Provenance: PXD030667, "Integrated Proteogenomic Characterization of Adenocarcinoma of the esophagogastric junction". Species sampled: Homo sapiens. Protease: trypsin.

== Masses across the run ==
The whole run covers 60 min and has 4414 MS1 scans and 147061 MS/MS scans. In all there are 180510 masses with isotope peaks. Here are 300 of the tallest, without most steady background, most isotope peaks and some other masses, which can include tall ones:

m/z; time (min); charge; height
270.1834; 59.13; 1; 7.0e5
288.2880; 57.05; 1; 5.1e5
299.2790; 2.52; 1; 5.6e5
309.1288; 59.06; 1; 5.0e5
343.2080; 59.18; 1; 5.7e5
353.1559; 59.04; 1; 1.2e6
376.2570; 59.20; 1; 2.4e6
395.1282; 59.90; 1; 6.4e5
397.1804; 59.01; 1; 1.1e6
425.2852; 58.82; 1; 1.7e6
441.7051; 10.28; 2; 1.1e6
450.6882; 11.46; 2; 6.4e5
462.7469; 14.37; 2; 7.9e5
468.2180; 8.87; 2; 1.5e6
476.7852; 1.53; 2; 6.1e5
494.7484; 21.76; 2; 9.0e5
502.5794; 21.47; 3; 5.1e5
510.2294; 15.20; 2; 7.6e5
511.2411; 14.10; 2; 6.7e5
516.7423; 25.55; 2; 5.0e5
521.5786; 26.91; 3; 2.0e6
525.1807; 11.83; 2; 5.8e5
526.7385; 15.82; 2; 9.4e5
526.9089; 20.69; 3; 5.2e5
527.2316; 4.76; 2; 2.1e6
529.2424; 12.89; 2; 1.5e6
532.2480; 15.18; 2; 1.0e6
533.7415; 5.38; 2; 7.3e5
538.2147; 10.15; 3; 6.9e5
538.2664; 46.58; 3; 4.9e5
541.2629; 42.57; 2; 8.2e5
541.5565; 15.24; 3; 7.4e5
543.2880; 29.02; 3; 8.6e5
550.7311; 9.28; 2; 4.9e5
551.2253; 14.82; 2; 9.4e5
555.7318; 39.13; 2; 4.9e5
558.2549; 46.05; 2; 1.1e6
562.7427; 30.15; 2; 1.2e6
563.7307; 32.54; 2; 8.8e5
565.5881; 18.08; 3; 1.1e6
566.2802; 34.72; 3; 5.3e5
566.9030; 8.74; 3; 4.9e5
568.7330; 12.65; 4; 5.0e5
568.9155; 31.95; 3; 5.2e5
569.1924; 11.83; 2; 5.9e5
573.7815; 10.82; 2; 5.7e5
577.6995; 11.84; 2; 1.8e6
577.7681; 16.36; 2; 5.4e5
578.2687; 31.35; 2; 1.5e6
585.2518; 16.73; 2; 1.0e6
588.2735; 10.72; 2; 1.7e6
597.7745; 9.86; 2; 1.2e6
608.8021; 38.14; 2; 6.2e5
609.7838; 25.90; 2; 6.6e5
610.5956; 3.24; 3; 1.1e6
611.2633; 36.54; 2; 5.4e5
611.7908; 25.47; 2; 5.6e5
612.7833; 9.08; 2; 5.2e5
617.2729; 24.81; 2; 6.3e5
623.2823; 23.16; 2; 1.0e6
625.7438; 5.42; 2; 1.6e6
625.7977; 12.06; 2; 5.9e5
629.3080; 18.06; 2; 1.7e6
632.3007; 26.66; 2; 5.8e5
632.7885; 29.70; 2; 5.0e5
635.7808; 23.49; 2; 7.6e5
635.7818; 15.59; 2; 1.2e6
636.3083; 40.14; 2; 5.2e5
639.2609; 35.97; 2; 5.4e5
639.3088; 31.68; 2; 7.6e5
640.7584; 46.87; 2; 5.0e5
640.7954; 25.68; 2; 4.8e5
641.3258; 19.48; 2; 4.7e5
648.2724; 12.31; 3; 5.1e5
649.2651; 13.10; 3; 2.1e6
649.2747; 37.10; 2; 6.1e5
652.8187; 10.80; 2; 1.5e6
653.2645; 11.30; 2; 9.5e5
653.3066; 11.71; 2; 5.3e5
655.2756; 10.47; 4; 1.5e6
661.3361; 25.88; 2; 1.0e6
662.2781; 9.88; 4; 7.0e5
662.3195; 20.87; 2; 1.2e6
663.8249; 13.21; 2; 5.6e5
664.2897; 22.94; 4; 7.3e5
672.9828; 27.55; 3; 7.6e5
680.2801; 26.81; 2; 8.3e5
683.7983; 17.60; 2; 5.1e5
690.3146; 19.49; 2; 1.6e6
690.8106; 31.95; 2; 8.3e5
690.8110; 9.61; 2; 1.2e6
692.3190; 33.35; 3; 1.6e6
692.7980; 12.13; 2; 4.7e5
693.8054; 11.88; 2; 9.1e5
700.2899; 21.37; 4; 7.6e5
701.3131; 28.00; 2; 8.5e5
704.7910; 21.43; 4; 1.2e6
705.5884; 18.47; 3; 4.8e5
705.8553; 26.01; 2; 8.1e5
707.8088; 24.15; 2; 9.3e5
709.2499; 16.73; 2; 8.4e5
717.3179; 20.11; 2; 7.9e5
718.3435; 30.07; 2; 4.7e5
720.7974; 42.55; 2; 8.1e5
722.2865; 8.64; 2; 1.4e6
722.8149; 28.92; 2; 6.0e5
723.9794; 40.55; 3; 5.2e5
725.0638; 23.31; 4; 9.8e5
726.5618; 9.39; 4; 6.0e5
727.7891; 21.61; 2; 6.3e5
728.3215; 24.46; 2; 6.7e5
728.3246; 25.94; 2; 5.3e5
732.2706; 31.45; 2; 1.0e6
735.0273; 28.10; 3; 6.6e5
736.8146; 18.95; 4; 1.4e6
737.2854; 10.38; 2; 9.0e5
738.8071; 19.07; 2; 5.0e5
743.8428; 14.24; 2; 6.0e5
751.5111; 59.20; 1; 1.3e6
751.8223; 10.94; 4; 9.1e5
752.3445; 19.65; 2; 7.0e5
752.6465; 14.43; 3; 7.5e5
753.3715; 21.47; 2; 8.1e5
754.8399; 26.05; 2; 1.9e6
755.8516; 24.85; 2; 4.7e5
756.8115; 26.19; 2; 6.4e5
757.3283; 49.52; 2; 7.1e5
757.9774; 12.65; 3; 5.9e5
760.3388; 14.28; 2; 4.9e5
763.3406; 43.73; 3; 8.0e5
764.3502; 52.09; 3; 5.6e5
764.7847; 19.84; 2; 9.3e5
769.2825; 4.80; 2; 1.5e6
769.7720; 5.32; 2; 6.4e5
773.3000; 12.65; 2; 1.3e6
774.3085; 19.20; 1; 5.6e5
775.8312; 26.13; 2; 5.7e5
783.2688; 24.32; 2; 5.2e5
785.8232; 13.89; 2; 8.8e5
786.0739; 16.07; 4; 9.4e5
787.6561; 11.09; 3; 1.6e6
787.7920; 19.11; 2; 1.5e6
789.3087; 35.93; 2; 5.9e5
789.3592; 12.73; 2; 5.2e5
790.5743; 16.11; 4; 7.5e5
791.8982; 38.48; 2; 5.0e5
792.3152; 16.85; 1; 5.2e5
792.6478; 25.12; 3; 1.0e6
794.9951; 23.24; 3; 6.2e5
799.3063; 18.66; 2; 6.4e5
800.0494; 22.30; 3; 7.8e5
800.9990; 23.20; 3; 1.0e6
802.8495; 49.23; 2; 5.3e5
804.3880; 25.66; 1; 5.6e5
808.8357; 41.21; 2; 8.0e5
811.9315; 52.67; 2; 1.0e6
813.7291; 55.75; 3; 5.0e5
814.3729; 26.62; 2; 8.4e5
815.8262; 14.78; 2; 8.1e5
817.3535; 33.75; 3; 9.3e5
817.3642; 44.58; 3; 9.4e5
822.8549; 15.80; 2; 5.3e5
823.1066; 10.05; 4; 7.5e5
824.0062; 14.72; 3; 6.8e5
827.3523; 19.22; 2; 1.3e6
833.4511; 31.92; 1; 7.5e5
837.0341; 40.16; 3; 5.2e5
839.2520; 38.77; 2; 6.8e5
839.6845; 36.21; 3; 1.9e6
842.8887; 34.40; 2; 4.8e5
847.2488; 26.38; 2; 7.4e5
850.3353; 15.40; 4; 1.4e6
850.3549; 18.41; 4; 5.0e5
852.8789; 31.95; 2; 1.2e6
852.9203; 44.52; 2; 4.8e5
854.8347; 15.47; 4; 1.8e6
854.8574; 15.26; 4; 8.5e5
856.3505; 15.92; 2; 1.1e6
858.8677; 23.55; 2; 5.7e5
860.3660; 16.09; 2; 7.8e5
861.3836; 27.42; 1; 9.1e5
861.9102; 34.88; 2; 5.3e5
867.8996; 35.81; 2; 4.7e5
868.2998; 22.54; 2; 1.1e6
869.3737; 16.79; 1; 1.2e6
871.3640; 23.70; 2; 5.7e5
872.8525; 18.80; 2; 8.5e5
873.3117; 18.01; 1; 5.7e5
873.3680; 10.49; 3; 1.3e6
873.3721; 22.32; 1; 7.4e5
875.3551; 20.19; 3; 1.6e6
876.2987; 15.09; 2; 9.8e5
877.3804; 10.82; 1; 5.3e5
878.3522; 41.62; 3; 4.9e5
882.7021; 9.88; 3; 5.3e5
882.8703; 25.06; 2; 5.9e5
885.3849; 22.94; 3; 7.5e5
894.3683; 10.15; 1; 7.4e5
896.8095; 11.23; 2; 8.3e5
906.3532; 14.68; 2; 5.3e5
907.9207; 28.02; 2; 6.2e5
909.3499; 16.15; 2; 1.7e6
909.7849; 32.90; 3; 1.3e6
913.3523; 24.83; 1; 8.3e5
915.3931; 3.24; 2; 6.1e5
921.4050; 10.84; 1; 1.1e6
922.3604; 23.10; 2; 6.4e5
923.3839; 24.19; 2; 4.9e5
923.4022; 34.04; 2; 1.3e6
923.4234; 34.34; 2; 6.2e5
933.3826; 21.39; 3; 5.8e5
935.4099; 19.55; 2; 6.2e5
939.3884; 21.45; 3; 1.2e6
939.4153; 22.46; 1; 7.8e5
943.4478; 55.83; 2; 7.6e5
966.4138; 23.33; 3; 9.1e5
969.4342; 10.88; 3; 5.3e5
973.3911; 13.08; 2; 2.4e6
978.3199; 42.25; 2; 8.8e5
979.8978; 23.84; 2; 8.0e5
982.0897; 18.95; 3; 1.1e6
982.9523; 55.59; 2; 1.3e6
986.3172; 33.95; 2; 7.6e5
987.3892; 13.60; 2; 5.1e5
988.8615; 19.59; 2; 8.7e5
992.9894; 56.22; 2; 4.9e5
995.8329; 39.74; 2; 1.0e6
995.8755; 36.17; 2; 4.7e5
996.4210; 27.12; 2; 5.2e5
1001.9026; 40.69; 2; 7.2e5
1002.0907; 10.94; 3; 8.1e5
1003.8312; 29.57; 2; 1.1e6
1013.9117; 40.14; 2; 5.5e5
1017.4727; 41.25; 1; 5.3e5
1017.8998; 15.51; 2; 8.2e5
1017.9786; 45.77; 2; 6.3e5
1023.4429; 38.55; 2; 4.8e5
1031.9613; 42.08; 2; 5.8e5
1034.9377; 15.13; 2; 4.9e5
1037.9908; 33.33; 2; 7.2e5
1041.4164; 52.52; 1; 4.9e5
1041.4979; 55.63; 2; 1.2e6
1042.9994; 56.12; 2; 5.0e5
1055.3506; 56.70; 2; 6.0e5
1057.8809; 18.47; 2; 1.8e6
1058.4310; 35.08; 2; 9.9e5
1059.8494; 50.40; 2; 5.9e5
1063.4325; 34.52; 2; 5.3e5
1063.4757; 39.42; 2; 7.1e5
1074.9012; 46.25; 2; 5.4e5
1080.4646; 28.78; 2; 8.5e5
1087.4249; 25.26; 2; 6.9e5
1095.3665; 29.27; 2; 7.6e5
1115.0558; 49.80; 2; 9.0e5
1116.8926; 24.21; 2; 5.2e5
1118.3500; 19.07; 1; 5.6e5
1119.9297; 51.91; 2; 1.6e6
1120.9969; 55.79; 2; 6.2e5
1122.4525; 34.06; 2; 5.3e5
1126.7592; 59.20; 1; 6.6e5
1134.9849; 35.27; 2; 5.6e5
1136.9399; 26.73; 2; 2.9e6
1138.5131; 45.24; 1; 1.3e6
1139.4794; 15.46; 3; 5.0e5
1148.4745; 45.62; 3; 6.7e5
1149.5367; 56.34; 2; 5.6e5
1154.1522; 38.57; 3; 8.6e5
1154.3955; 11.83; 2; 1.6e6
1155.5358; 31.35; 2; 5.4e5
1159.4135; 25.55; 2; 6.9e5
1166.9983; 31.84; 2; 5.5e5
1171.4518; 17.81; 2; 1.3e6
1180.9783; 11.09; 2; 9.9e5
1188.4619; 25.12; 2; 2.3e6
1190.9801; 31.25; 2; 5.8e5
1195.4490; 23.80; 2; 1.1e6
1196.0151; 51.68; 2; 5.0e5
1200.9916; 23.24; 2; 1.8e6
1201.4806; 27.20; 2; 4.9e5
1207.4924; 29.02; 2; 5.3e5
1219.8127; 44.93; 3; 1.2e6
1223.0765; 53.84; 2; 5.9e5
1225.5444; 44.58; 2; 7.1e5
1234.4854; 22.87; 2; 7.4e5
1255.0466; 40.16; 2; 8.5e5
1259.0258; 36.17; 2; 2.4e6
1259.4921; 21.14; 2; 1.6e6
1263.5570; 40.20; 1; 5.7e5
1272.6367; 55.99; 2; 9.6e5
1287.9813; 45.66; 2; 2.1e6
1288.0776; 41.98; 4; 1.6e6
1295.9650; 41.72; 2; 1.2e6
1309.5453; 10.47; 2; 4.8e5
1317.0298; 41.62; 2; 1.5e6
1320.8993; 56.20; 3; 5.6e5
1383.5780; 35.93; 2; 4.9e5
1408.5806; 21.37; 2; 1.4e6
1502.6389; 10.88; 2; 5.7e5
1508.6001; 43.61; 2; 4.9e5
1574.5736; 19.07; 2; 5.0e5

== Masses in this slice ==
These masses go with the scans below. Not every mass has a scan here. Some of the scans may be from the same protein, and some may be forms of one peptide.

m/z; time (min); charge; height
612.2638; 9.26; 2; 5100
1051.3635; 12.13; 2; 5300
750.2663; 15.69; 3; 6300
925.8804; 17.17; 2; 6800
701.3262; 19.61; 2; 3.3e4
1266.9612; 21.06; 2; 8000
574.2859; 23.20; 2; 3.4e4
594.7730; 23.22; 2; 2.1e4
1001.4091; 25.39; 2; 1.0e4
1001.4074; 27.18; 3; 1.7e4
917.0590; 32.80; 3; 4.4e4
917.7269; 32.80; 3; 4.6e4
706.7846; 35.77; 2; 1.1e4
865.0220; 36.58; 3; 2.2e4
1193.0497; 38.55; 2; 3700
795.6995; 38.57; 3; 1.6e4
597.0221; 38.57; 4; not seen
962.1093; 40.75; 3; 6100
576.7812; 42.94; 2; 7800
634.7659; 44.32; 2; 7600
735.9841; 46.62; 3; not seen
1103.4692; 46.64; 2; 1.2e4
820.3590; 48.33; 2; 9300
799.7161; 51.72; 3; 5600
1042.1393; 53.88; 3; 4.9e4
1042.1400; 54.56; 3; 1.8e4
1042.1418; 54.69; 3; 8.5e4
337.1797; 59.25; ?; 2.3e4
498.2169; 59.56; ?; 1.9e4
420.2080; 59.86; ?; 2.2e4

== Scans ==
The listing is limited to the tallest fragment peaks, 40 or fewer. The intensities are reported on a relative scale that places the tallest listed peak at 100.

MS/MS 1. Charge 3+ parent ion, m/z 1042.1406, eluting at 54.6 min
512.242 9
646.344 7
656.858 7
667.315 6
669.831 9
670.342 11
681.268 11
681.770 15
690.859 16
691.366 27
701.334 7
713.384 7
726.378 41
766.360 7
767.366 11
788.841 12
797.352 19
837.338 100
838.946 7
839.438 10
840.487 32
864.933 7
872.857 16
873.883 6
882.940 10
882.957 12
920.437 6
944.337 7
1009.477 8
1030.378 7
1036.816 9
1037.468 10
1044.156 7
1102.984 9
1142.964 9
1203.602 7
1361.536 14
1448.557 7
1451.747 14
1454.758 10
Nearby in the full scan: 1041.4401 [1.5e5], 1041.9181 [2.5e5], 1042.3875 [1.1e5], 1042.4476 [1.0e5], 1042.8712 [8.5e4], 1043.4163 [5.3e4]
Proposed peptides: {"KPSLVSDLPWEGAAPQSPSFSGSEDSGS(ph)PK": 0.30, "KPSLVSDLPWEGAAPQSPSFSGS(ph)EDSGSPK": 0.10, "KPSLVSDLPWEGAAPQSPSFSGSEDS(ph)GSPK": 0.10, "KPSLVSDLPWEGAAPQSPSFS(ph)GSEDSGSPK": 0.10, "anything else": 0.40}
The fragments leave the site open.
Source protein: Beta-2-syntrophin (SNTB2, Q13425), if the peptide is right
Peak assignments (first sequence): b12-H2O 2+ at 646.344; y13 2+ at 681.268; y13 2+ isotope at 681.770; b13 2+ at 690.859; b14 2+ at 726.378; y16 2+ at 837.338; b16 2+ at 838.946; b8 at 840.487; y17 2+ at 872.857; parent-H3PO4 3+ at 1009.477; y10 at 1030.378; y22 2+ at 1142.964; y13 at 1361.536; y14 at 1448.557; b14 at 1451.747

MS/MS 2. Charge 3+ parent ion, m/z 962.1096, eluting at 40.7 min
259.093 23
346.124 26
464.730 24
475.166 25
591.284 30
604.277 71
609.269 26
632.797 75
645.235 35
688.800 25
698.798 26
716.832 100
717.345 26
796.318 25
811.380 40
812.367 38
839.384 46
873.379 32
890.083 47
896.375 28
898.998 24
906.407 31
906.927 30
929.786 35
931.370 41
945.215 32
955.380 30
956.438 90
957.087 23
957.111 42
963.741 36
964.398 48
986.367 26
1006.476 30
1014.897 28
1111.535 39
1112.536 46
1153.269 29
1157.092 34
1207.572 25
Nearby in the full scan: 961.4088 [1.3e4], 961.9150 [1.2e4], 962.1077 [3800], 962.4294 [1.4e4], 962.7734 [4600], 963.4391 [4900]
Proposed peptides: {"SEEETSPLVTHQNPAGPVAS(ph)APELESK": 0.80, "SEEETSPLVTHQNPAGPVASAPELES(ph)K": 0.10}
The fragments leave the site open.
Source protein: Neutral amino acid transporter A (SLC1A4, P43007)
Peak assignments (first sequence): internal EE at 259.093; b3 at 346.124; b4 at 475.166; y11 2+ at 604.277; y12 2+ at 632.797; b6-H2O at 645.235; y14 2+ at 716.832; b16 2+ at 839.384; b8 at 873.379; y25 3+ at 890.083; y17 2+ at 906.407; parent-NH3 3+ at 956.438; y19 2+ at 1006.476; y21 2+ at 1111.535; y11 at 1207.572

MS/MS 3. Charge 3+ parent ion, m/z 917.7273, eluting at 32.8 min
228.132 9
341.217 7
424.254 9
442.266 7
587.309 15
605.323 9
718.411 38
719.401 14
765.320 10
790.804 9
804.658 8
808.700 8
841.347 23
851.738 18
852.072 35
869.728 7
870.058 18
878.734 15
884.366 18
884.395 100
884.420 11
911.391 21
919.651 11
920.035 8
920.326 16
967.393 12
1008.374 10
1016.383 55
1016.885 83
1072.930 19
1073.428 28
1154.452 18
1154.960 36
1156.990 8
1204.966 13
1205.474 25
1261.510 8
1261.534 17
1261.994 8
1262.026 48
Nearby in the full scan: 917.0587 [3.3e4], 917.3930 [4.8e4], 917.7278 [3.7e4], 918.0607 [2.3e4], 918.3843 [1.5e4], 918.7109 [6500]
Proposed peptides: {"VQLTYLPHGC(cam)PKTSS(ph)EEEDS(ph)RR as its M+2 isotope": 0.30, "VQLTYLPHGC(cam)PKTS(ph)SEEEDS(ph)RR as its M+2 isotope": 0.30, "VQLTYLPHGC(cam)PKT(ph)SSEEEDS(ph)RR as its M+2 isotope": 0.15, "VQLTYLPHGC(cam)PKTS(ph)S(ph)EEEDSRR as its M+2 isotope": 0.10, "anything else": 0.15}
The fragments leave the site open.
Source protein: Inositol hexakisphosphate and diphosphoinositol-pentakisphosphate kinase 2 (PPIP5K2, O43314), if the peptide is right
Peak assignments (first sequence): b2 at 228.132; b3 at 341.217; b4-H2O at 424.254; b4 at 442.266; b5-H2O at 587.309; b5 at 605.323; b6 at 718.411; y12 2+ at 790.804; y20 3+ at 841.347; parent-H3PO4 3+ at 884.395; parent-NH3 3+ at 911.391; y16-H3PO4 2+ at 967.393; y16 2+ at 1016.383; y16 2+ isotope at 1016.885; y17 2+ at 1072.930; y17 2+ isotope at 1073.428; y18 2+ at 1154.452; y18 2+ isotope at 1154.960; y19 2+ at 1204.966; y19 2+ isotope at 1205.474; y20 2+ at 1261.534; y20 2+ isotope at 1262.026

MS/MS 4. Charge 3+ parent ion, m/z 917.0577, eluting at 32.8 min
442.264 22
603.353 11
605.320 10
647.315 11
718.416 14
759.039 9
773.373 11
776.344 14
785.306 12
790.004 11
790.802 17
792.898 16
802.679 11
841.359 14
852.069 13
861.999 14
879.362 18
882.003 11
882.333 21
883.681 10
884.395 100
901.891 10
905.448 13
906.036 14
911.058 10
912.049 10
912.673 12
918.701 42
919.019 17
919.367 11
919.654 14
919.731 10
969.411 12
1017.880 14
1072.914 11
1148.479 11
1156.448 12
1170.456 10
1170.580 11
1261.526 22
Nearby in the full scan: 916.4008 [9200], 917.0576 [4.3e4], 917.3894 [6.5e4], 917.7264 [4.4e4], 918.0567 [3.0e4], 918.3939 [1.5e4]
Proposed peptides: {"VQLTYLPHGC(cam)PKTSS(ph)EEEDS(ph)RR": 0.25, "VQLTYLPHGC(cam)PKTS(ph)SEEEDS(ph)RR": 0.25, "VQLTYLPHGC(cam)PKTS(ph)S(ph)EEEDSRR": 0.15, "VQLTYLPHGC(cam)PKT(ph)SSEEEDS(ph)RR": 0.10, "anything else": 0.25}
The fragments leave the site open.
Source protein: Inositol hexakisphosphate and diphosphoinositol-pentakisphosphate kinase 2 (PPIP5K2, O43314), if the peptide is right
Peak assignments (first sequence): b4 at 442.264; b5 at 605.320; b6 at 718.416; y12 2+ at 790.802; parent-H3PO4 3+ at 884.395; parent-H2O 3+ at 911.058; y17 2+ at 1072.914; y9-H3PO4 at 1156.448; y20 2+ at 1261.526

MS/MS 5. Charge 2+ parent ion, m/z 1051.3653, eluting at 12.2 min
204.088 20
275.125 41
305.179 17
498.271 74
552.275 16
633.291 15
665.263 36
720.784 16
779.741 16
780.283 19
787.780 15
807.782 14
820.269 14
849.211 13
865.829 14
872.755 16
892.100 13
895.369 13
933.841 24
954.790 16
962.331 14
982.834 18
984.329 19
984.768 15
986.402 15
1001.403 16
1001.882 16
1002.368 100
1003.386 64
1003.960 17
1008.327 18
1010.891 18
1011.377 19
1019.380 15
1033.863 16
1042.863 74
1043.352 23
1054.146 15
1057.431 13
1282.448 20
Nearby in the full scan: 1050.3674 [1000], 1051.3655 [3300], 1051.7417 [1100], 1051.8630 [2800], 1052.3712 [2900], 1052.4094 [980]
Proposed peptides: {"HHADEDDEEEDDS(ph)PPER": 0.50, "anything else": 0.50}
Source protein: Inositol hexakisphosphate and diphosphoinositol-pentakisphosphate kinase 2 (PPIP5K2, O43314), if the peptide is right
Peak assignments: b2 at 275.125; y4 at 498.271; y5 at 665.263; y6 at 780.283; y16-H3PO4 2+ at 933.841; y16 2+ at 982.834; parent-H3PO4 2+ at 1002.368; parent-NH3 2+ at 1042.863; y10 at 1282.448

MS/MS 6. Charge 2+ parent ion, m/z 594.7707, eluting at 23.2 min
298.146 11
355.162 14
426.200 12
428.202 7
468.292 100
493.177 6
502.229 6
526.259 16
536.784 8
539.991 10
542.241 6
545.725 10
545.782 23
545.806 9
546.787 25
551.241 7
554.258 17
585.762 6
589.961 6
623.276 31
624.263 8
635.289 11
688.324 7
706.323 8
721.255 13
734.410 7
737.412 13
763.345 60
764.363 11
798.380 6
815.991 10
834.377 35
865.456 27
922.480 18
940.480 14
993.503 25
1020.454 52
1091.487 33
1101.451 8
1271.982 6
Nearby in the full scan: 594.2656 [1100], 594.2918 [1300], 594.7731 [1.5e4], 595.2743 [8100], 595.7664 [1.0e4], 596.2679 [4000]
Proposed peptides: {"PAGEAGAS(ph)PPVR": 0.99}
Source protein: Beta-2-syntrophin (SNTB2, Q13425)
Peak assignments: b4 at 355.162; b5 at 426.200; y4 at 468.292; a7 at 526.259; parent-H3PO4 2+ at 545.782; b7 at 554.258; parent-H2O 2+ at 585.762; b8-H3PO4 at 623.276; y5 at 635.289; y6-H2O at 688.324; y6 at 706.323; b8 at 721.255; y7 at 763.345; y8 at 834.377; y9-H3PO4 at 865.456; y10-H3PO4 at 922.480; y11-H3PO4 at 993.503; y10 at 1020.454; y11 at 1091.487

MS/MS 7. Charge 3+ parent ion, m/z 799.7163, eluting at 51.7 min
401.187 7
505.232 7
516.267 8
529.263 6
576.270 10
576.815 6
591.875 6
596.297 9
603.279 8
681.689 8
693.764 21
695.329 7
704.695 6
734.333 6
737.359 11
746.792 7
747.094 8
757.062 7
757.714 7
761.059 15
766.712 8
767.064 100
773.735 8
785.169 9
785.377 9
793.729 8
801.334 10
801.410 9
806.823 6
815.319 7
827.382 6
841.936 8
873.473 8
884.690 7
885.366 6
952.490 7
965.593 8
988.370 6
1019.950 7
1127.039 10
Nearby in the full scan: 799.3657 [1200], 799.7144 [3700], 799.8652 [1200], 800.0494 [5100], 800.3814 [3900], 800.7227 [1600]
Proposed peptides: {"TS(ph)SEEEDSRREEPSLLLVLK": 0.20, "TSS(ph)EEEDSRREEPSLLLVLK": 0.20, "T(ph)SSEEEDSRREEPSLLLVLK": 0.10, "TSSEEEDS(ph)RREEPSLLLVLK": 0.10, "anything else": 0.40}
The fragments leave the site open.
Source protein: Inositol hexakisphosphate and diphosphoinositol-pentakisphosphate kinase 2 (PPIP5K2, O43314), if the peptide is right
Peak assignments (first sequence): b11 2+ at 693.764; parent-H3PO4 3+ at 767.064; parent-H2O 3+ at 793.729; b14-H3PO4 2+ at 801.334; b13 2+ at 806.823; b17 2+ at 1019.950

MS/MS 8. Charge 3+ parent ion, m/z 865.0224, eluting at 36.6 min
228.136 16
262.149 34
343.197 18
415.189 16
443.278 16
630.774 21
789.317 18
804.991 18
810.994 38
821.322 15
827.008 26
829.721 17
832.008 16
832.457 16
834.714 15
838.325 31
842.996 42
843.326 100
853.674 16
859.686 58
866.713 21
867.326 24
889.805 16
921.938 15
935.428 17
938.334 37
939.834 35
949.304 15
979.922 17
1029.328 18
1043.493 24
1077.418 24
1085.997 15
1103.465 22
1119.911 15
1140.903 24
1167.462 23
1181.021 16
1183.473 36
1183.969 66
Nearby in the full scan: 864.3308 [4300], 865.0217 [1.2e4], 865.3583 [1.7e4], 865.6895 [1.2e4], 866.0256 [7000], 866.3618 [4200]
Proposed peptides: {"VQLTYLPHGC(cam)PKTS(ph)S(ph)EEEDSR": 0.40, "VQLTYLPHGC(cam)PKT(ph)SS(ph)EEEDSR": 0.25, "VQLTYLPHGC(cam)PKT(ph)S(ph)SEEEDSR": 0.20, "anything else": 0.15}
The fragments leave the site open.
Source protein: Inositol hexakisphosphate and diphosphoinositol-pentakisphosphate kinase 2 (PPIP5K2, O43314), if the peptide is right
Peak assignments (first sequence): b2 at 228.136; y2 at 262.149; y19 3+ at 789.317; y20 3+ at 832.008; y14 2+ at 889.805; y15 2+ at 938.334; b16 2+ at 979.922; y19 2+ at 1183.473; y19 2+ isotope at 1183.969

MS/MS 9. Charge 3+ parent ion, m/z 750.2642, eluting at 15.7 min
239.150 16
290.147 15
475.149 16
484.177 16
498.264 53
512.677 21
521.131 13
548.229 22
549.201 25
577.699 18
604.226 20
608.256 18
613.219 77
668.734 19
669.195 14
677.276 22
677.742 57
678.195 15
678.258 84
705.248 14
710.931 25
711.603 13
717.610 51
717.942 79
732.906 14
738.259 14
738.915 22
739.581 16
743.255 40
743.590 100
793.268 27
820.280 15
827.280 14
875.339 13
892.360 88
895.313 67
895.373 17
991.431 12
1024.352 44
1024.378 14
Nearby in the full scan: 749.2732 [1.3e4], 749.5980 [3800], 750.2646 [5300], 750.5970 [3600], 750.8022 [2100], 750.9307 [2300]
Proposed peptides: {"FHHADEDDEEEDDS(ph)PPER": 0.75, "anything else": 0.25}
Source protein: Inositol hexakisphosphate and diphosphoinositol-pentakisphosphate kinase 2 (PPIP5K2, O43314), if the peptide is right
Peak assignments: b8 2+ at 484.177; y4 at 498.264; y8 2+ at 512.677; b5 at 608.256; b10 2+ at 613.219; b11-H2O 2+ at 668.734; b11 2+ at 677.742; parent-H3PO4 3+ at 717.610; parent-H3PO4 3+ isotope at 717.942; b14-H3PO4 2+ at 827.280; y7 at 895.313; y8 at 1024.352

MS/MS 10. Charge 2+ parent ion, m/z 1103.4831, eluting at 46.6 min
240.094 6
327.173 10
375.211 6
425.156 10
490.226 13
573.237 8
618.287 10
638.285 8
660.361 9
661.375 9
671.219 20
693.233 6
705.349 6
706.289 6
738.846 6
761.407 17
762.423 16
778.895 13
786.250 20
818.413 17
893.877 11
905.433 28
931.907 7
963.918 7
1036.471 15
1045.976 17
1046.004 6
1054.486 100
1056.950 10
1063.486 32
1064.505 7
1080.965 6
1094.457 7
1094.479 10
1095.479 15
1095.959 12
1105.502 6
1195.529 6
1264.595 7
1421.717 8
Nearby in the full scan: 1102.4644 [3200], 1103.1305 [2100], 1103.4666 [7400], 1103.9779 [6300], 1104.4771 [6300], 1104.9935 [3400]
Proposed peptides: {"TRS(ph)MDDLLSAC(cam)DTSSPLTR": 0.75, "T(ph)RSMDDLLSAC(cam)DTSSPLTR": 0.15}
The fragments leave the site open.
Source protein: Phosphatidylinositol-3,5-bisphosphate 3-phosphatase MTMR4 (MTMR4, Q9NYA4)
Peak assignments (first sequence): b3-H3PO4 at 327.173; b3 at 425.156; b5-H3PO4 at 573.237; y6 at 660.361; b5 at 671.219; y7 at 761.407; b6 at 786.250; y9 at 1036.471; parent-H3PO4 2+ at 1054.486; parent-H2O 2+ at 1094.479

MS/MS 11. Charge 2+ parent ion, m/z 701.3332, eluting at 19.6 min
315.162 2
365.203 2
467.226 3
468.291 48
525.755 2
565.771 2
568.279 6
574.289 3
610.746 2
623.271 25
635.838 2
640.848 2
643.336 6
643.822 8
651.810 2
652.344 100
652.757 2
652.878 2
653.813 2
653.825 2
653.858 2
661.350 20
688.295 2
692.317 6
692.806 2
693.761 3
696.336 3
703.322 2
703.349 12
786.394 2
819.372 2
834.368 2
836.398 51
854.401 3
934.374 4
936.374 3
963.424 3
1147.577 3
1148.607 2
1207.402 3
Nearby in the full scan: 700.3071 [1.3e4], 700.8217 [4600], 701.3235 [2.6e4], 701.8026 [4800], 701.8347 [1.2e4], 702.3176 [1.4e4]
Compared with scan 6, the neutral mass is about 213.12 Da heavier. Shared peaks include scan 6's y4. Shifted by that mass: scan 6's b4 to 568.279 (b6 here), b8 to 934.374 (b10 here).
Proposed peptides: {"RGPAGEAGAS(ph)PPVR": 0.90}
Source protein: Beta-2-syntrophin (SNTB2, Q13425)
Peak assignments: b11-H3PO4 2+ at 467.226; y4 at 468.291; b6 at 568.279; y13-H3PO4 2+ at 574.289; y13 2+ at 623.271; parent-H3PO4 2+ at 652.344; parent-H2O 2+ at 692.317; b8 at 696.336; b10-H3PO4 at 836.398; b10 at 934.374; y9 at 963.424; y13-H3PO4 at 1147.577

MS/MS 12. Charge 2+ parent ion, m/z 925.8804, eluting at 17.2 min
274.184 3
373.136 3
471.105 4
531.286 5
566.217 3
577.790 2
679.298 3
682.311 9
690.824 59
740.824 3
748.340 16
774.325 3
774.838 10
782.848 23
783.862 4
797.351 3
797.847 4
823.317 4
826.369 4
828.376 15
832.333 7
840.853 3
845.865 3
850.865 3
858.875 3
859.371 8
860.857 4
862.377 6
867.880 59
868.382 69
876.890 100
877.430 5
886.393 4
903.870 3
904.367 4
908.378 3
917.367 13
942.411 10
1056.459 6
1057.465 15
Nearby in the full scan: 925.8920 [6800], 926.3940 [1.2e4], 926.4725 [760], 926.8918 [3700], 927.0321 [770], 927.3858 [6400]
Proposed peptides: {"TSS(ph)DPNLNNHC(cam)QEVR": 0.95}
Source protein: Phosphatidylinositol-3,5-bisphosphate 3-phosphatase MTMR4 (MTMR4, Q9NYA4)
Peak assignments: y2 at 274.184; b4-H3PO4 at 373.136; b4 at 471.105; y4 at 531.286; y11-NH3 2+ at 682.311; y11 2+ at 690.824; y12 2+ at 748.340; y13-H3PO4 2+ at 782.848; y13-NH3 2+ at 823.317; y14-H3PO4 2+ at 826.369; y6 at 828.376; parent-H3PO4 2+ at 876.890; parent-NH3 2+ at 917.367; y7 at 942.411; y8 at 1056.459

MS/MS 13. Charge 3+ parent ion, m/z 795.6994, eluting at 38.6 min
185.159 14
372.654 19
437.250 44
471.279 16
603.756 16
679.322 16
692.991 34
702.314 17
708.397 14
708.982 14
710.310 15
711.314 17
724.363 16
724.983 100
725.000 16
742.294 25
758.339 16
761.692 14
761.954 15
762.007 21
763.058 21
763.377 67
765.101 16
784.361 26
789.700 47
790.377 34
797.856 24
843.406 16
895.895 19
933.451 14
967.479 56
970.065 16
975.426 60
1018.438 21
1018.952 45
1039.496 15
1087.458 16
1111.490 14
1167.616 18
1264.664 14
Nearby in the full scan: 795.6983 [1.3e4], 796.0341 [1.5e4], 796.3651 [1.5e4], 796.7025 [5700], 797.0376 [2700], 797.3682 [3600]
Proposed peptides: {"LVHSGSGC(cam)RS(ph)PSLGSDLTFATR": 0.55, "LVHSGS(ph)GC(cam)RSPSLGSDLTFATR": 0.15, "LVHS(ph)GSGC(cam)RSPSLGSDLTFATR": 0.10, "LVHSGSGC(cam)RSPS(ph)LGSDLTFATR": 0.05}
The fragments leave the site open.
Source protein: Beta-2-syntrophin (SNTB2, Q13425)
Peak assignments (first sequence): b4 at 437.250; y6 at 708.397; y20 3+ at 724.983; parent-H3PO4 3+ at 763.058; parent-H2O 3+ at 789.700; b16-H3PO4 2+ at 790.377; b17 2+ at 895.895; y9 at 967.479; y19 2+ at 1018.438; y11 at 1167.616; y12 at 1264.664

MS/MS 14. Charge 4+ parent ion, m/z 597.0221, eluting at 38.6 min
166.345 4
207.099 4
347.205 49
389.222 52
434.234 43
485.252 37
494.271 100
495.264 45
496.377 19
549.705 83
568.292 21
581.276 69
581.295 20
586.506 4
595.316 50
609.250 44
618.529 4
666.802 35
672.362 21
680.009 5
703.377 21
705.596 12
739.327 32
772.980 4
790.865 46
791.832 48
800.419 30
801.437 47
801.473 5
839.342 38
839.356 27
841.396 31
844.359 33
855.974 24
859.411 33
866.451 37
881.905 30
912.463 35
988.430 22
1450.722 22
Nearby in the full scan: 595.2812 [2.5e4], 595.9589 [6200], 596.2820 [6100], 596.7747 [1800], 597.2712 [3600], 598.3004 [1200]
Proposed peptides: {"LVHSGSGC(cam)RS(ph)PSLGSDLTFATR": 0.30, "LVHSGSGC(cam)RSPS(ph)LGSDLTFATR": 0.10, "LVHSGSGC(cam)RSPSLGS(ph)DLTFATR": 0.05, "LVHS(ph)GSGC(cam)RSPSLGSDLTFATR": 0.05, "anything else": 0.50}
The fragments leave the site open.
Source protein: Beta-2-syntrophin (SNTB2, Q13425), if the peptide is right
Peak assignments (first sequence): y3 at 347.205; b5 at 494.271; b6 at 581.295; y5 at 595.316; b16 2+ at 839.356

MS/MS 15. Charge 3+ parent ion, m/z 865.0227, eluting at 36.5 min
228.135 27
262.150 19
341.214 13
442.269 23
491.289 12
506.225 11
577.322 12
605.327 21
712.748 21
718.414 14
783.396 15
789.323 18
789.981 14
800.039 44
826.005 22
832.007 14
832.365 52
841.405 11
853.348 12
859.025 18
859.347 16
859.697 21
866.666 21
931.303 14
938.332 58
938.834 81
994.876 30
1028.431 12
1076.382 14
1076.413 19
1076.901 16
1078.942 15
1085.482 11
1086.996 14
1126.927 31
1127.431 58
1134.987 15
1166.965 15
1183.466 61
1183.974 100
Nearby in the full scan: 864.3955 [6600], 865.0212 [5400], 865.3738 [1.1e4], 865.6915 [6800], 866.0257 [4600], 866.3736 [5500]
Proposed peptides: {"VQLTYLPHGC(cam)PKTS(ph)S(ph)EEEDSR": 0.60, "VQLTYLPHGC(cam)PKT(ph)SS(ph)EEEDSR": 0.20, "VQLTYLPHGC(cam)PKT(ph)S(ph)SEEEDSR": 0.05}
The fragments leave the site open.
Source protein: Inositol hexakisphosphate and diphosphoinositol-pentakisphosphate kinase 2 (PPIP5K2, O43314)
Peak assignments (first sequence): b2 at 228.135; y2 at 262.150; b3 at 341.214; b4 at 442.269; internal LTYL at 491.289; y4 at 506.225; b5 at 605.327; y11 2+ at 712.748; b6 at 718.414; y19 3+ at 789.323; y20 3+ at 832.007; parent-H3PO4 3+ at 832.365; parent-H2O 3+ at 859.025; parent-NH3 3+ at 859.347; y7 at 931.303; y15 2+ at 938.332; y15 2+ isotope at 938.834; y16 2+ at 994.876; y17 2+ at 1076.413; y18 2+ at 1126.927; y18 2+ isotope at 1127.431; y19 2+ at 1183.466; y19 2+ isotope at 1183.974

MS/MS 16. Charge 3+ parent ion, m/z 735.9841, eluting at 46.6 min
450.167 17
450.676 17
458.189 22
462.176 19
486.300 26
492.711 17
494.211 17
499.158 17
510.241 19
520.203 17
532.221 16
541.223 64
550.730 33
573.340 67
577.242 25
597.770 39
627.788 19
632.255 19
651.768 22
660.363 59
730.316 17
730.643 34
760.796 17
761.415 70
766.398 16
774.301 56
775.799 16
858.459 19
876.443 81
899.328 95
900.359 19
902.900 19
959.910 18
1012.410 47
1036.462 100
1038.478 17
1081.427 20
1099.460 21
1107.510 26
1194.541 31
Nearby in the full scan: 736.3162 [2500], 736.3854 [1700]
Proposed peptides: {"TRS(ph)MDDLLSAC(cam)DTSSPLTR": 0.80, "T(ph)RSMDDLLSAC(cam)DTSSPLTR": 0.15}
The fragments leave the site open.
Source protein: Phosphatidylinositol-3,5-bisphosphate 3-phosphatase MTMR4 (MTMR4, Q9NYA4)
Peak assignments (first sequence): b7 2+ at 450.167; y4 at 486.300; b9-H2O 2+ at 541.223; y5 at 573.340; b10-NH3 2+ at 577.242; y11 2+ at 597.770; y6 at 660.363; parent-NH3 3+ at 730.316; parent-NH3 3+ isotope at 730.643; y7 at 761.415; y8 at 876.443; b7 at 899.328; b16-H2O 2+ at 900.359; b8 at 1012.410; y9 at 1036.462; b9-H2O at 1081.427; b9 at 1099.460; y10 at 1107.510; y11 at 1194.541

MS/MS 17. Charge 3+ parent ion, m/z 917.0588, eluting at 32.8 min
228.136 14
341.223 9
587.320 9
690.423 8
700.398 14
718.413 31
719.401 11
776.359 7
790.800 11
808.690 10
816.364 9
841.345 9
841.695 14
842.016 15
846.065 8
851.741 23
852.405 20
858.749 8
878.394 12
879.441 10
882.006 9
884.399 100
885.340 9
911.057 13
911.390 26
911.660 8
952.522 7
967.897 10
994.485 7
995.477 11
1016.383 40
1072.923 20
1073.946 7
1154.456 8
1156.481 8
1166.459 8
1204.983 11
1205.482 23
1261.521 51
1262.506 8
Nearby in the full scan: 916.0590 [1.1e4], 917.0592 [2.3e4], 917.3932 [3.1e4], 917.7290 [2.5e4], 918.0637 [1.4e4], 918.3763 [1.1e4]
Proposed peptides: {"VQLTYLPHGC(cam)PKTSS(ph)EEEDS(ph)RR": 0.25, "VQLTYLPHGC(cam)PKTS(ph)SEEEDS(ph)RR": 0.25, "VQLTYLPHGC(cam)PKTS(ph)S(ph)EEEDSRR": 0.15, "VQLTYLPHGC(cam)PKT(ph)SSEEEDS(ph)RR": 0.10, "anything else": 0.25}
The fragments leave the site open.
Source protein: Inositol hexakisphosphate and diphosphoinositol-pentakisphosphate kinase 2 (PPIP5K2, O43314), if the peptide is right
Peak assignments (first sequence): b2 at 228.136; b5-H2O at 587.320; b6-H2O at 700.398; b6 at 718.413; y12 2+ at 790.800; y20 3+ at 841.345; parent-H3PO4 3+ at 884.399; parent-H2O 3+ at 911.057; parent-NH3 3+ at 911.390; b8 at 952.522; y16 2+ at 1016.383; y17 2+ at 1072.923; y18 2+ at 1154.456; y19 2+ at 1204.983; y19 2+ isotope at 1205.482; y20 2+ at 1261.521

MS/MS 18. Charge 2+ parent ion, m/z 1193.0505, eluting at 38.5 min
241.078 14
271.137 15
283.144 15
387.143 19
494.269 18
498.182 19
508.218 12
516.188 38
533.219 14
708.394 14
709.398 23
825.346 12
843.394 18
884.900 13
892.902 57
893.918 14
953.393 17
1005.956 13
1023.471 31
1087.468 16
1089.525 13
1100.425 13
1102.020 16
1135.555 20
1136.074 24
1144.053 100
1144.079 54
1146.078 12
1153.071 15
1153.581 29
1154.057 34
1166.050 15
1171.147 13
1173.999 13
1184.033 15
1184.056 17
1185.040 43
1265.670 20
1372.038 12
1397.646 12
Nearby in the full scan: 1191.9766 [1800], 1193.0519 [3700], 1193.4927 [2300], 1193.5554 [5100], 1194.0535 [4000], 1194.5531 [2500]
Proposed peptides: {"LVHSGSGC(cam)RS(ph)PSLGSDLTFATR": 0.25, "LVHSGSGC(cam)RSPSLGS(ph)DLTFATR": 0.15, "LVHSGSGC(cam)RSPS(ph)LGSDLTFATR": 0.10, "LVHS(ph)GSGC(cam)RSPSLGSDLTFATR": 0.05, "anything else": 0.45}
The fragments leave the site open.
Source protein: Beta-2-syntrophin (SNTB2, Q13425), if the peptide is right
Peak assignments (first sequence): b5 at 494.269; y6 at 708.394; y16-H2O 2+ at 893.918; b10-H3PO4 at 1023.471; parent-H3PO4 2+ at 1144.053; parent-H2O 2+ at 1184.056

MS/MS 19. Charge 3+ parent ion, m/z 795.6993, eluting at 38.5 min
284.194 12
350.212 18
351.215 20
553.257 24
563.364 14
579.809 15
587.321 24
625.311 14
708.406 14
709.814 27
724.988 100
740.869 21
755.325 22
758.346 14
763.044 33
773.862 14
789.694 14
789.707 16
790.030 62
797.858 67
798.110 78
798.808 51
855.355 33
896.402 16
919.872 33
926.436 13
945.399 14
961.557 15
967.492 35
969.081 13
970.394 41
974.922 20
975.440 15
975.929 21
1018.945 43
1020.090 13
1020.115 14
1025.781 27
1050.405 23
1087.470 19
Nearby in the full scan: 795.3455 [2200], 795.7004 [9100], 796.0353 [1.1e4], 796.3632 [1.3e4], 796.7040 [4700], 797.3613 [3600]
Proposed peptides: {"LVHSGSGC(cam)RS(ph)PSLGSDLTFATR": 0.35, "LVHSGSGC(cam)RSPS(ph)LGSDLTFATR": 0.10, "LVHSGS(ph)GC(cam)RSPSLGSDLTFATR": 0.05, "LVHS(ph)GSGC(cam)RSPSLGSDLTFATR": 0.05, "anything else": 0.45}
The fragments leave the site open.
Source protein: Beta-2-syntrophin (SNTB2, Q13425), if the peptide is right
Peak assignments (first sequence): b3 at 350.212; y6 at 708.406; b13 2+ at 709.814; y20 3+ at 724.988; parent-H3PO4 3+ at 763.044; parent-H2O 3+ at 789.707; parent-NH3 3+ at 790.030; y9 at 967.492; y18 2+ at 974.922

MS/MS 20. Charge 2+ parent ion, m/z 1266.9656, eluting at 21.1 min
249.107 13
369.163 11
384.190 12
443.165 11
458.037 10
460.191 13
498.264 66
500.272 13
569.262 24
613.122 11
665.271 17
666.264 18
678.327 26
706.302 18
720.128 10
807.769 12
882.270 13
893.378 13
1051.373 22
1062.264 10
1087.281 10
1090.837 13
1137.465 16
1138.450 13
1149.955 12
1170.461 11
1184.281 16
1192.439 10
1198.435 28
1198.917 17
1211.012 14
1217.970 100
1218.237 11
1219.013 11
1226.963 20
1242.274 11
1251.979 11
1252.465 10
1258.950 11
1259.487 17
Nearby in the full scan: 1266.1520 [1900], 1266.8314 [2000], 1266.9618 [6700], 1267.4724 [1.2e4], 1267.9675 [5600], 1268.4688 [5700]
Proposed peptides: {"HFFHHADEDDEEEDDS(ph)PPER": 0.90}
Source protein: Inositol hexakisphosphate and diphosphoinositol-pentakisphosphate kinase 2 (PPIP5K2, O43314)
Peak assignments: y3-NH3 at 384.190; y4 at 498.264; b4 at 569.262; y5 at 665.271; y17 2+ at 1051.373; y19 2+ at 1198.435; parent-H3PO4 2+ at 1217.970

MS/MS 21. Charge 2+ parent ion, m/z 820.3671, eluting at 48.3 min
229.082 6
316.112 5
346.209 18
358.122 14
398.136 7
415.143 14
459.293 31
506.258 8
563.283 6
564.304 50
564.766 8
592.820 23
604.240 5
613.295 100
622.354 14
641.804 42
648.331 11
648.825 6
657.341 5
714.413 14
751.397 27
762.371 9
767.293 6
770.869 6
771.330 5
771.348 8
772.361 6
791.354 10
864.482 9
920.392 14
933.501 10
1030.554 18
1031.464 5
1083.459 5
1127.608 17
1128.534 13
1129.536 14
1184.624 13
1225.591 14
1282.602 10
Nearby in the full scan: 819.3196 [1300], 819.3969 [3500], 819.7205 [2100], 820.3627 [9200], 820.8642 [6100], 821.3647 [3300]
Proposed peptides: {"(ac)-GEEGPPS(ph)LEYIQAK": 0.99}
Source protein: Phosphatidylinositol-3,5-bisphosphate 3-phosphatase MTMR4 (MTMR4, Q9NYA4)
Peak assignments: b2 at 229.082; internal EEG at 316.112; y3 at 346.209; b3 at 358.122; b4 at 415.143; y4 at 459.293; y10-H3PO4 2+ at 564.304; y9 2+ at 564.766; y11-H3PO4 2+ at 592.820; internal PPS(ph)LE at 604.240; y10 2+ at 613.295; y5 at 622.354; y11 2+ at 641.804; y12-H3PO4 2+ at 657.341; y6 at 751.397; b8-H3PO4 at 791.354; y7 at 864.482; b9-H3PO4 at 920.392; y8-H3PO4 at 933.501; y9-H3PO4 at 1030.554; y8 at 1031.464; b10-H3PO4 at 1083.459; y10-H3PO4 at 1127.608; y9 at 1128.534; y9 isotope at 1129.536; y11-H3PO4 at 1184.624; y10 at 1225.591; y11 at 1282.602

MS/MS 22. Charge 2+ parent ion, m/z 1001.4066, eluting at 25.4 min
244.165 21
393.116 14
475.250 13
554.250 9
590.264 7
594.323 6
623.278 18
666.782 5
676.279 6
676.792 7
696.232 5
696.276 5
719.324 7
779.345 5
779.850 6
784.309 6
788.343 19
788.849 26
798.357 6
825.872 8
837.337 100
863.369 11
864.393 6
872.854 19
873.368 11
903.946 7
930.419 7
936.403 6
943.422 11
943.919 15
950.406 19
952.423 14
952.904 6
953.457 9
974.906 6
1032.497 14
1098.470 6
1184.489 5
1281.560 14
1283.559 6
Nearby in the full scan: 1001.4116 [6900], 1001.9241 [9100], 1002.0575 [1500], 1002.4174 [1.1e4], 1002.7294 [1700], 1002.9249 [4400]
Proposed peptides: {"EGAAPQS(ph)PSFSGSEDSGSPK": 0.99}
Source protein: Beta-2-syntrophin (SNTB2, Q13425)
Peak assignments: y2 at 244.165; internal PQS(ph) at 393.116; y5 at 475.250; b6 at 554.250; b7-H3PO4 at 623.278; y7 at 719.324; y8-H2O at 788.343; y16 2+ at 837.337; y9 at 863.369; y17 2+ at 872.854; y10 at 950.406; parent-H3PO4 2+ at 952.423; y13 at 1281.560

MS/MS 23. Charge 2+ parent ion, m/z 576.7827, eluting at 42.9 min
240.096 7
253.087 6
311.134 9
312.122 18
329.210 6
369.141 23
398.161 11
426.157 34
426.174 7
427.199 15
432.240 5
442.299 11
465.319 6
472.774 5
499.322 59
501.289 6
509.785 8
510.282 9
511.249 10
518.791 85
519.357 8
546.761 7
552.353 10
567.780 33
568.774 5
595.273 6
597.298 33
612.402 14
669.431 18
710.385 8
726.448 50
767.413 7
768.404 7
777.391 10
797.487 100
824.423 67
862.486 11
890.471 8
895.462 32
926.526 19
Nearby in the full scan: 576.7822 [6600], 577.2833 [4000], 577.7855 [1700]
Proposed peptides: {"QEAGGLGIS(ph)IK": 0.99}
Source protein: Beta-2-syntrophin (SNTB2, Q13425)
Peak assignments: b2-H2O at 240.096; b3-H2O at 311.134; b3-NH3 at 312.122; b4-NH3 at 369.141; b5-NH3 at 426.157; y3 at 427.199; y4-H3PO4 at 442.299; y5-H3PO4 at 499.322; parent-H2O 2+ at 567.780; b7-H2O at 595.273; y5 at 597.298; y6-H3PO4 at 612.402; y7-H3PO4 at 669.431; y6 at 710.385; y8-H3PO4 at 726.448; y7 at 767.413; y9-H3PO4 at 797.487; y8 at 824.423; y9 at 895.462; y10-H3PO4 at 926.526

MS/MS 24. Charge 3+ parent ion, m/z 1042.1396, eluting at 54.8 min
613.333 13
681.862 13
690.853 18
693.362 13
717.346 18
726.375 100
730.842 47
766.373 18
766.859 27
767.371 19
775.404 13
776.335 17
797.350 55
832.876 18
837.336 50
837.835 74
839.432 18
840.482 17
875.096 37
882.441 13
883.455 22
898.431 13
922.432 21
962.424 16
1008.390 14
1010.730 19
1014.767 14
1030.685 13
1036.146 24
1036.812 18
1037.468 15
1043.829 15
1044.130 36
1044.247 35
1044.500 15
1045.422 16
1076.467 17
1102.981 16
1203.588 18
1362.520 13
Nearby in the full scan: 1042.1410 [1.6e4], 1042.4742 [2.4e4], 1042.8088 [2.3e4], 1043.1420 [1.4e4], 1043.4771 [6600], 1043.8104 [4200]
Proposed peptides: {"KPSLVSDLPWEGAAPQSPSFSGSEDSGS(ph)PK": 0.20, "KPSLVSDLPWEGAAPQSPSFS(ph)GSEDSGSPK": 0.15, "KPSLVSDLPWEGAAPQSPSFSGS(ph)EDSGSPK": 0.10, "KPSLVSDLPWEGAAPQSPSFSGSEDS(ph)GSPK": 0.05, "anything else": 0.50}
The fragments leave the site open.
Source protein: Beta-2-syntrophin (SNTB2, Q13425), if the peptide is right
Peak assignments (first sequence): b13-H2O 2+ at 681.862; b13 2+ at 690.853; b14 2+ at 726.375; b15-NH3 2+ at 766.373; y16 2+ at 837.336; y16 2+ isotope at 837.835; b8 at 840.482; b17 2+ at 882.441; parent-H2O 3+ at 1036.146

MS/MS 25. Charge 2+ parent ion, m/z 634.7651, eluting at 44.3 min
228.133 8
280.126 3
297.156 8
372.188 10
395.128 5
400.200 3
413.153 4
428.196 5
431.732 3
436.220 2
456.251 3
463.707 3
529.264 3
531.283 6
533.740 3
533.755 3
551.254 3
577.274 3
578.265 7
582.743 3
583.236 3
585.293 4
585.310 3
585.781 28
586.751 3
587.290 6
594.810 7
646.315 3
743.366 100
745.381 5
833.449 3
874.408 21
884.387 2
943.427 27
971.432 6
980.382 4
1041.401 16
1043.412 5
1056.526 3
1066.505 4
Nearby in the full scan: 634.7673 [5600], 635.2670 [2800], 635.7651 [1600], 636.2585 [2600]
Proposed peptides: {"NLS(ph)MPDLENR": 0.99}
Source protein: Beta-2-syntrophin (SNTB2, Q13425)
Peak assignments: b2 at 228.133; b3-H3PO4 at 297.156; y6 2+ at 372.188; b3 at 395.128; y3-H2O at 400.200; b4-H3PO4 at 428.196; y4 at 531.283; parent-H3PO4 2+ at 585.781; y5 at 646.315; y6 at 743.366; y7 at 874.408; y8-H3PO4 at 943.427; b8 at 980.382; y8 at 1041.401; y9-H3PO4 at 1056.526

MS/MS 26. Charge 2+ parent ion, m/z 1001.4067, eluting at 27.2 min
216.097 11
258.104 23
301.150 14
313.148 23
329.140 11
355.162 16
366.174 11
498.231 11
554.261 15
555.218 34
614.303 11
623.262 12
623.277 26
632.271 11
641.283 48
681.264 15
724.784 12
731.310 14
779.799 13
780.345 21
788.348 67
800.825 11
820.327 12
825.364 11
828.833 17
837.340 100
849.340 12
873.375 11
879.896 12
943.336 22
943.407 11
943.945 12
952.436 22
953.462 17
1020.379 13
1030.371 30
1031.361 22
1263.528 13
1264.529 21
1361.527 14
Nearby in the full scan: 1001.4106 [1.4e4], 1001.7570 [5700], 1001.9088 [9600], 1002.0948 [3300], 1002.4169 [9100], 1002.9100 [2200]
Proposed peptides: {"EGAAPQSPSFSGSEDSGS(ph)PK": 0.70, "EGAAPQSPSFSGSEDS(ph)GSPK": 0.15}
The fragments leave the site open.
Source protein: Beta-2-syntrophin (SNTB2, Q13425)
Peak assignments (first sequence): internal QS at 216.097; b3 at 258.104; a4 at 301.150; internal PQS at 313.148; b4 at 329.140; b6 at 554.261; y5 at 555.218; b7-H2O at 623.277; y13-H3PO4 2+ at 632.271; b7 at 641.283; y13 2+ at 681.264; y14 2+ at 724.784; y15-H2O 2+ at 779.799; y8-H3PO4 at 788.348; b9 at 825.364; y16-NH3 2+ at 828.833; y16 2+ at 837.340; y9 at 943.336; parent-H3PO4 2+ at 952.436; y10 at 1030.371; y13-H3PO4 at 1263.528; y13 at 1361.527

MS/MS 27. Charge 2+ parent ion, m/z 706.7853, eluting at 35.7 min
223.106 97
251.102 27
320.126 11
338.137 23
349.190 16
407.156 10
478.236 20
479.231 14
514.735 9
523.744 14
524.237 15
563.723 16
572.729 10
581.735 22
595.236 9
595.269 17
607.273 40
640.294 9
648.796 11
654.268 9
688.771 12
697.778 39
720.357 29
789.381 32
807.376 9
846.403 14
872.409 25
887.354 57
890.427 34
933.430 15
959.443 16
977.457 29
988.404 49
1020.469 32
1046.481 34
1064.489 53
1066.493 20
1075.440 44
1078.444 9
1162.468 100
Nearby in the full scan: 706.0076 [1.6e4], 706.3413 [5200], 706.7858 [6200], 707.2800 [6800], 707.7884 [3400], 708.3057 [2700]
Proposed peptides: {"SYSSTS(ph)IEEAMK": 0.98}
Source protein: RalBP1-associated Eps domain-containing protein 2 (REPS2, Q8NFH8)
Peak assignments: a2 at 223.106; b2 at 251.102; b3-H2O at 320.126; b3 at 338.137; y3 at 349.190; b4-H2O at 407.156; y4 at 478.236; y10-H2O 2+ at 572.729; y10 2+ at 581.735; b6-H3PO4 at 595.236; y5 at 607.273; y11-H2O 2+ at 654.268; parent-H2O 2+ at 697.778; y6 at 720.357; y7-H3PO4 at 789.381; y7 at 887.354; y8-H3PO4 at 890.427; y9-H3PO4 at 977.457; y8 at 988.404; y10-H3PO4 at 1064.489; y9 at 1075.440; y10 at 1162.468

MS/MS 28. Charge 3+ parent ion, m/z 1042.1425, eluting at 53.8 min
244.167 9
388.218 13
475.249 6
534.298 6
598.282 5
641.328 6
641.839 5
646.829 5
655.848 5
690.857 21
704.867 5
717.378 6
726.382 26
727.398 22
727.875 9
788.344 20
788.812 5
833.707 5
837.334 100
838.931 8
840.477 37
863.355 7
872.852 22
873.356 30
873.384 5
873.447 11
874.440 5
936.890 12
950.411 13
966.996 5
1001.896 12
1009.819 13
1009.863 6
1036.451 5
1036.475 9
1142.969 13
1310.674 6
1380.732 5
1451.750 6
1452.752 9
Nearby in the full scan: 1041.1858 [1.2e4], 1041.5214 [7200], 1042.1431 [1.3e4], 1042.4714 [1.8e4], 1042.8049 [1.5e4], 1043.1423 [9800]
Compared with scan 22, this peptide measures about 1122.61 Da heavier. The peaks in common include scan 22's y2, y5, y10, y16 2+ and y17 2+.
Proposed peptides: {"KPSLVSDLPWEGAAPQS(ph)PSFSGSEDSGSPK": 0.80, "KPSLVSDLPWEGAAPQSPS(ph)FSGSEDSGSPK": 0.10}
The fragments leave the site open.
Source protein: Beta-2-syntrophin (SNTB2, Q13425)
Peak assignments (first sequence): y2 at 244.167; y4 at 388.218; y5 at 475.249; b12-NH3 2+ at 646.829; b13 2+ at 690.857; b14-H2O 2+ at 717.378; b14 2+ at 726.382; b7 at 727.398; y8-H2O at 788.344; y15 2+ at 788.812; y16 2+ at 837.334; b16 2+ at 838.931; b8 at 840.477; y17 2+ at 872.852; y17 2+ isotope at 873.356; b17-H3PO4 2+ at 873.447; y19 2+ at 936.890; y10 at 950.411; parent-NH3 3+ at 1036.475; y22 2+ at 1142.969; b13 at 1380.732; b14 at 1451.750; b14 isotope at 1452.752

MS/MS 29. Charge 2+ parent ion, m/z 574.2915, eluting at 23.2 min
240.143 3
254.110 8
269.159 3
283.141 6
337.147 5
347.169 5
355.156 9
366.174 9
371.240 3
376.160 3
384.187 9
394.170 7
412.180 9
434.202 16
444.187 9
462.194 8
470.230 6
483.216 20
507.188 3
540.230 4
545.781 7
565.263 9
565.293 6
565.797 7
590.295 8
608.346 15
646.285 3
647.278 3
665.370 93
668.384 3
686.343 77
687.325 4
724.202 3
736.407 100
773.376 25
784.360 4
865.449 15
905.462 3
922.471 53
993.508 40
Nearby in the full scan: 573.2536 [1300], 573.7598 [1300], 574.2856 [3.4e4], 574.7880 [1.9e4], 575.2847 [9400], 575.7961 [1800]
Proposed peptides: {"GPAGEAGAS(-h2o)PPVR": 0.85, "anything else": 0.15}
Source protein: Beta-2-syntrophin (SNTB2, Q13425)
Peak assignments: b4 at 283.141; y3 at 371.240; a5 at 384.187; b5-H2O at 394.170; b5 at 412.180; b6 at 483.216; y12 2+ at 545.781; parent-H2O 2+ at 565.293; parent-H2O 2+ isotope at 565.797; y6 at 608.346; y7 at 665.370; y8 at 736.407; y9 at 865.449; y10-NH3 at 905.462; y10 at 922.471; y11 at 993.508

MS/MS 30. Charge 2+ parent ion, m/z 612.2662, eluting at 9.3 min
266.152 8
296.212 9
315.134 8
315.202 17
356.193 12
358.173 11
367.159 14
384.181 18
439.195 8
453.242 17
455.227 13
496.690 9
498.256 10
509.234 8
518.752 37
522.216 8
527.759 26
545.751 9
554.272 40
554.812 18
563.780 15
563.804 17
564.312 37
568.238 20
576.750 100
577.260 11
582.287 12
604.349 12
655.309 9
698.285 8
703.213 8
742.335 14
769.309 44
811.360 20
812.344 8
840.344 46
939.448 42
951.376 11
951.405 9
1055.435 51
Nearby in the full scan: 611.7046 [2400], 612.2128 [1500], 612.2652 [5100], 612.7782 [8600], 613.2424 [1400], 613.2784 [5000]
Proposed peptides: {"APSQAAESS(ph)PAK": 0.90, "APSQAAES(ph)SPAK": 0.05}
The fragments leave the site open.
Source protein: RalBP1-associated Eps domain-containing protein 2 (REPS2, Q8NFH8)
Peak assignments (first sequence): y3 at 315.202; a4 at 356.193; internal SQAA at 358.173; b4-NH3 at 367.159; b4 at 384.181; b5 at 455.227; b6-NH3 at 509.234; y11-H3PO4 2+ at 527.759; y11-NH3 2+ at 568.238; y11 2+ at 576.750; b7 at 655.309; y6 at 698.285; b8 at 742.335; y7 at 769.309; b9-H3PO4 at 811.360; y8 at 840.344; y9-NH3 at 951.376; y10 at 1055.435

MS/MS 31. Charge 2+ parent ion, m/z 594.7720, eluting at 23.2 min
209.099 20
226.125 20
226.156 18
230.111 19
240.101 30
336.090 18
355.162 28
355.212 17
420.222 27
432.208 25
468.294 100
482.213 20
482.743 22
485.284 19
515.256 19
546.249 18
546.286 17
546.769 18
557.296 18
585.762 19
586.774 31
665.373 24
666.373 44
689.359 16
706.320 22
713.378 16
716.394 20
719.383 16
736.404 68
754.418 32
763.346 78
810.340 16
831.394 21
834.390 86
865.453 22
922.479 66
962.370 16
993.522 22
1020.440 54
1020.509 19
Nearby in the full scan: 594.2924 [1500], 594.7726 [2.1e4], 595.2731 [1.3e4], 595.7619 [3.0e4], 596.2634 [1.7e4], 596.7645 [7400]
Same precursor as scan 6 and at about the same time. Shared peaks include that scan's b4, y4, y6, y7, y8 and y10.
Proposed peptides: {"PAGEAGAS(ph)PPVR": 0.99}
Source protein: Beta-2-syntrophin (SNTB2, Q13425)
Peak assignments: b4 at 355.162; y4 at 468.294; y9 2+ at 482.213; y11 2+ at 546.249; parent-H2O 2+ at 585.762; y7-H3PO4 at 665.373; y6 at 706.320; y8-H3PO4 at 736.404; y7 at 763.346; y8 at 834.390; y9-H3PO4 at 865.453; y10-H3PO4 at 922.479; y11-H3PO4 at 993.522; y10 at 1020.440

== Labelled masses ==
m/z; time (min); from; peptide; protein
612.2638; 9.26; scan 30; APSQAAESS(ph)PAK (site uncertain); REPS2
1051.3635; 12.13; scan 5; HHADEDDEEEDDS(ph)PPER (uncertain); PPIP5K2, if the peptide is right
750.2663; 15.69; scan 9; FHHADEDDEEEDDS(ph)PPER (uncertain); PPIP5K2, if the peptide is right
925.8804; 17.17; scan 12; TSS(ph)DPNLNNHC(cam)QEVR; MTMR4
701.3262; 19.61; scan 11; RGPAGEAGAS(ph)PPVR; SNTB2
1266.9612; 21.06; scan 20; HFFHHADEDDEEEDDS(ph)PPER; PPIP5K2
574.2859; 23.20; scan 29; GPAGEAGAS(-h2o)PPVR; SNTB2
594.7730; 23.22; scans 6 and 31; PAGEAGAS(ph)PPVR; SNTB2
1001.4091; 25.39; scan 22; EGAAPQS(ph)PSFSGSEDSGSPK; SNTB2
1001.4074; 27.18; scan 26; EGAAPQSPSFSGSEDSGS(ph)PK (site uncertain); SNTB2
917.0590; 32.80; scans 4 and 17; VQLTYLPHGC(cam)PKTSS(ph)EEEDS(ph)RR (only a guess); PPIP5K2, if the peptide is right
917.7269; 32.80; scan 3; VQLTYLPHGC(cam)PKTSS(ph)EEEDS(ph)RR as its M+2 isotope (only a guess); PPIP5K2, if the peptide is right
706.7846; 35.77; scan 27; SYSSTS(ph)IEEAMK; REPS2
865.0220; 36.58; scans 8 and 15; VQLTYLPHGC(cam)PKTS(ph)S(ph)EEEDSR (site uncertain); PPIP5K2
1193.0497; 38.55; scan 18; LVHSGSGC(cam)RS(ph)PSLGSDLTFATR (only a guess); SNTB2, if the peptide is right
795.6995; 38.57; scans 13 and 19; LVHSGSGC(cam)RS(ph)PSLGSDLTFATR (site uncertain); SNTB2
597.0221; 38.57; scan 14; LVHSGSGC(cam)RS(ph)PSLGSDLTFATR (only a guess); SNTB2, if the peptide is right
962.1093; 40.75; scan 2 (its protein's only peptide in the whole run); SEEETSPLVTHQNPAGPVAS(ph)APELESK (site uncertain); SLC1A4 (rests on one peptide)
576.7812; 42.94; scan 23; QEAGGLGIS(ph)IK; SNTB2
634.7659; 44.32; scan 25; NLS(ph)MPDLENR; SNTB2
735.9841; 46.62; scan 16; TRS(ph)MDDLLSAC(cam)DTSSPLTR (site uncertain); MTMR4
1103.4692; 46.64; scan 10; TRS(ph)MDDLLSAC(cam)DTSSPLTR (site uncertain); MTMR4
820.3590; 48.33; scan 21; (ac)-GEEGPPS(ph)LEYIQAK; MTMR4
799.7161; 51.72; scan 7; TS(ph)SEEEDSRREEPSLLLVLK (only a guess); PPIP5K2, if the peptide is right
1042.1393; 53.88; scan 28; KPSLVSDLPWEGAAPQS(ph)PSFSGSEDSGSPK (site uncertain); SNTB2
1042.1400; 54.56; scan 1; KPSLVSDLPWEGAAPQSPSFSGSEDSGS(ph)PK (only a guess); SNTB2, if the peptide is right
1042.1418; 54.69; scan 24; KPSLVSDLPWEGAAPQSPSFSGSEDSGS(ph)PK (only a guess); SNTB2, if the peptide is right
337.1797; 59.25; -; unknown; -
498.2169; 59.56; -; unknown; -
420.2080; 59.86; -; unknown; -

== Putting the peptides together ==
- Scans 6, 11, 13, 22, 23, 25, 26, 28, 29 and 31: 8 peptides of Beta-2-syntrophin (SNTB2, Q13425). These scans cover residues 101-114, 121-131, 206-235, 256-265 and 384-405 of its 540 residues. Scans 1, 14, 18, 19 and 24 may belong here too.
- Scans 10, 12, 16 and 21: 3 peptides of Phosphatidylinositol-3,5-bisphosphate 3-phosphatase MTMR4 (MTMR4, Q9NYA4). These scans cover residues 2-15 and 608-641 of its 1195 residues.
- Scans 15 and 20: 2 peptides of Inositol hexakisphosphate and diphosphoinositol-pentakisphosphate kinase 2 (PPIP5K2, O43314). These scans cover residues 23-42 and 479-499 of its 1243 residues. Scans 3, 4, 5, 7, 8, 9 and 17 may belong here too.
- Scans 27 and 30: 2 peptides of RalBP1-associated Eps domain-containing protein 2 (REPS2, Q8NFH8). These scans cover residues 461-472 and 542-553 of its 660 residues.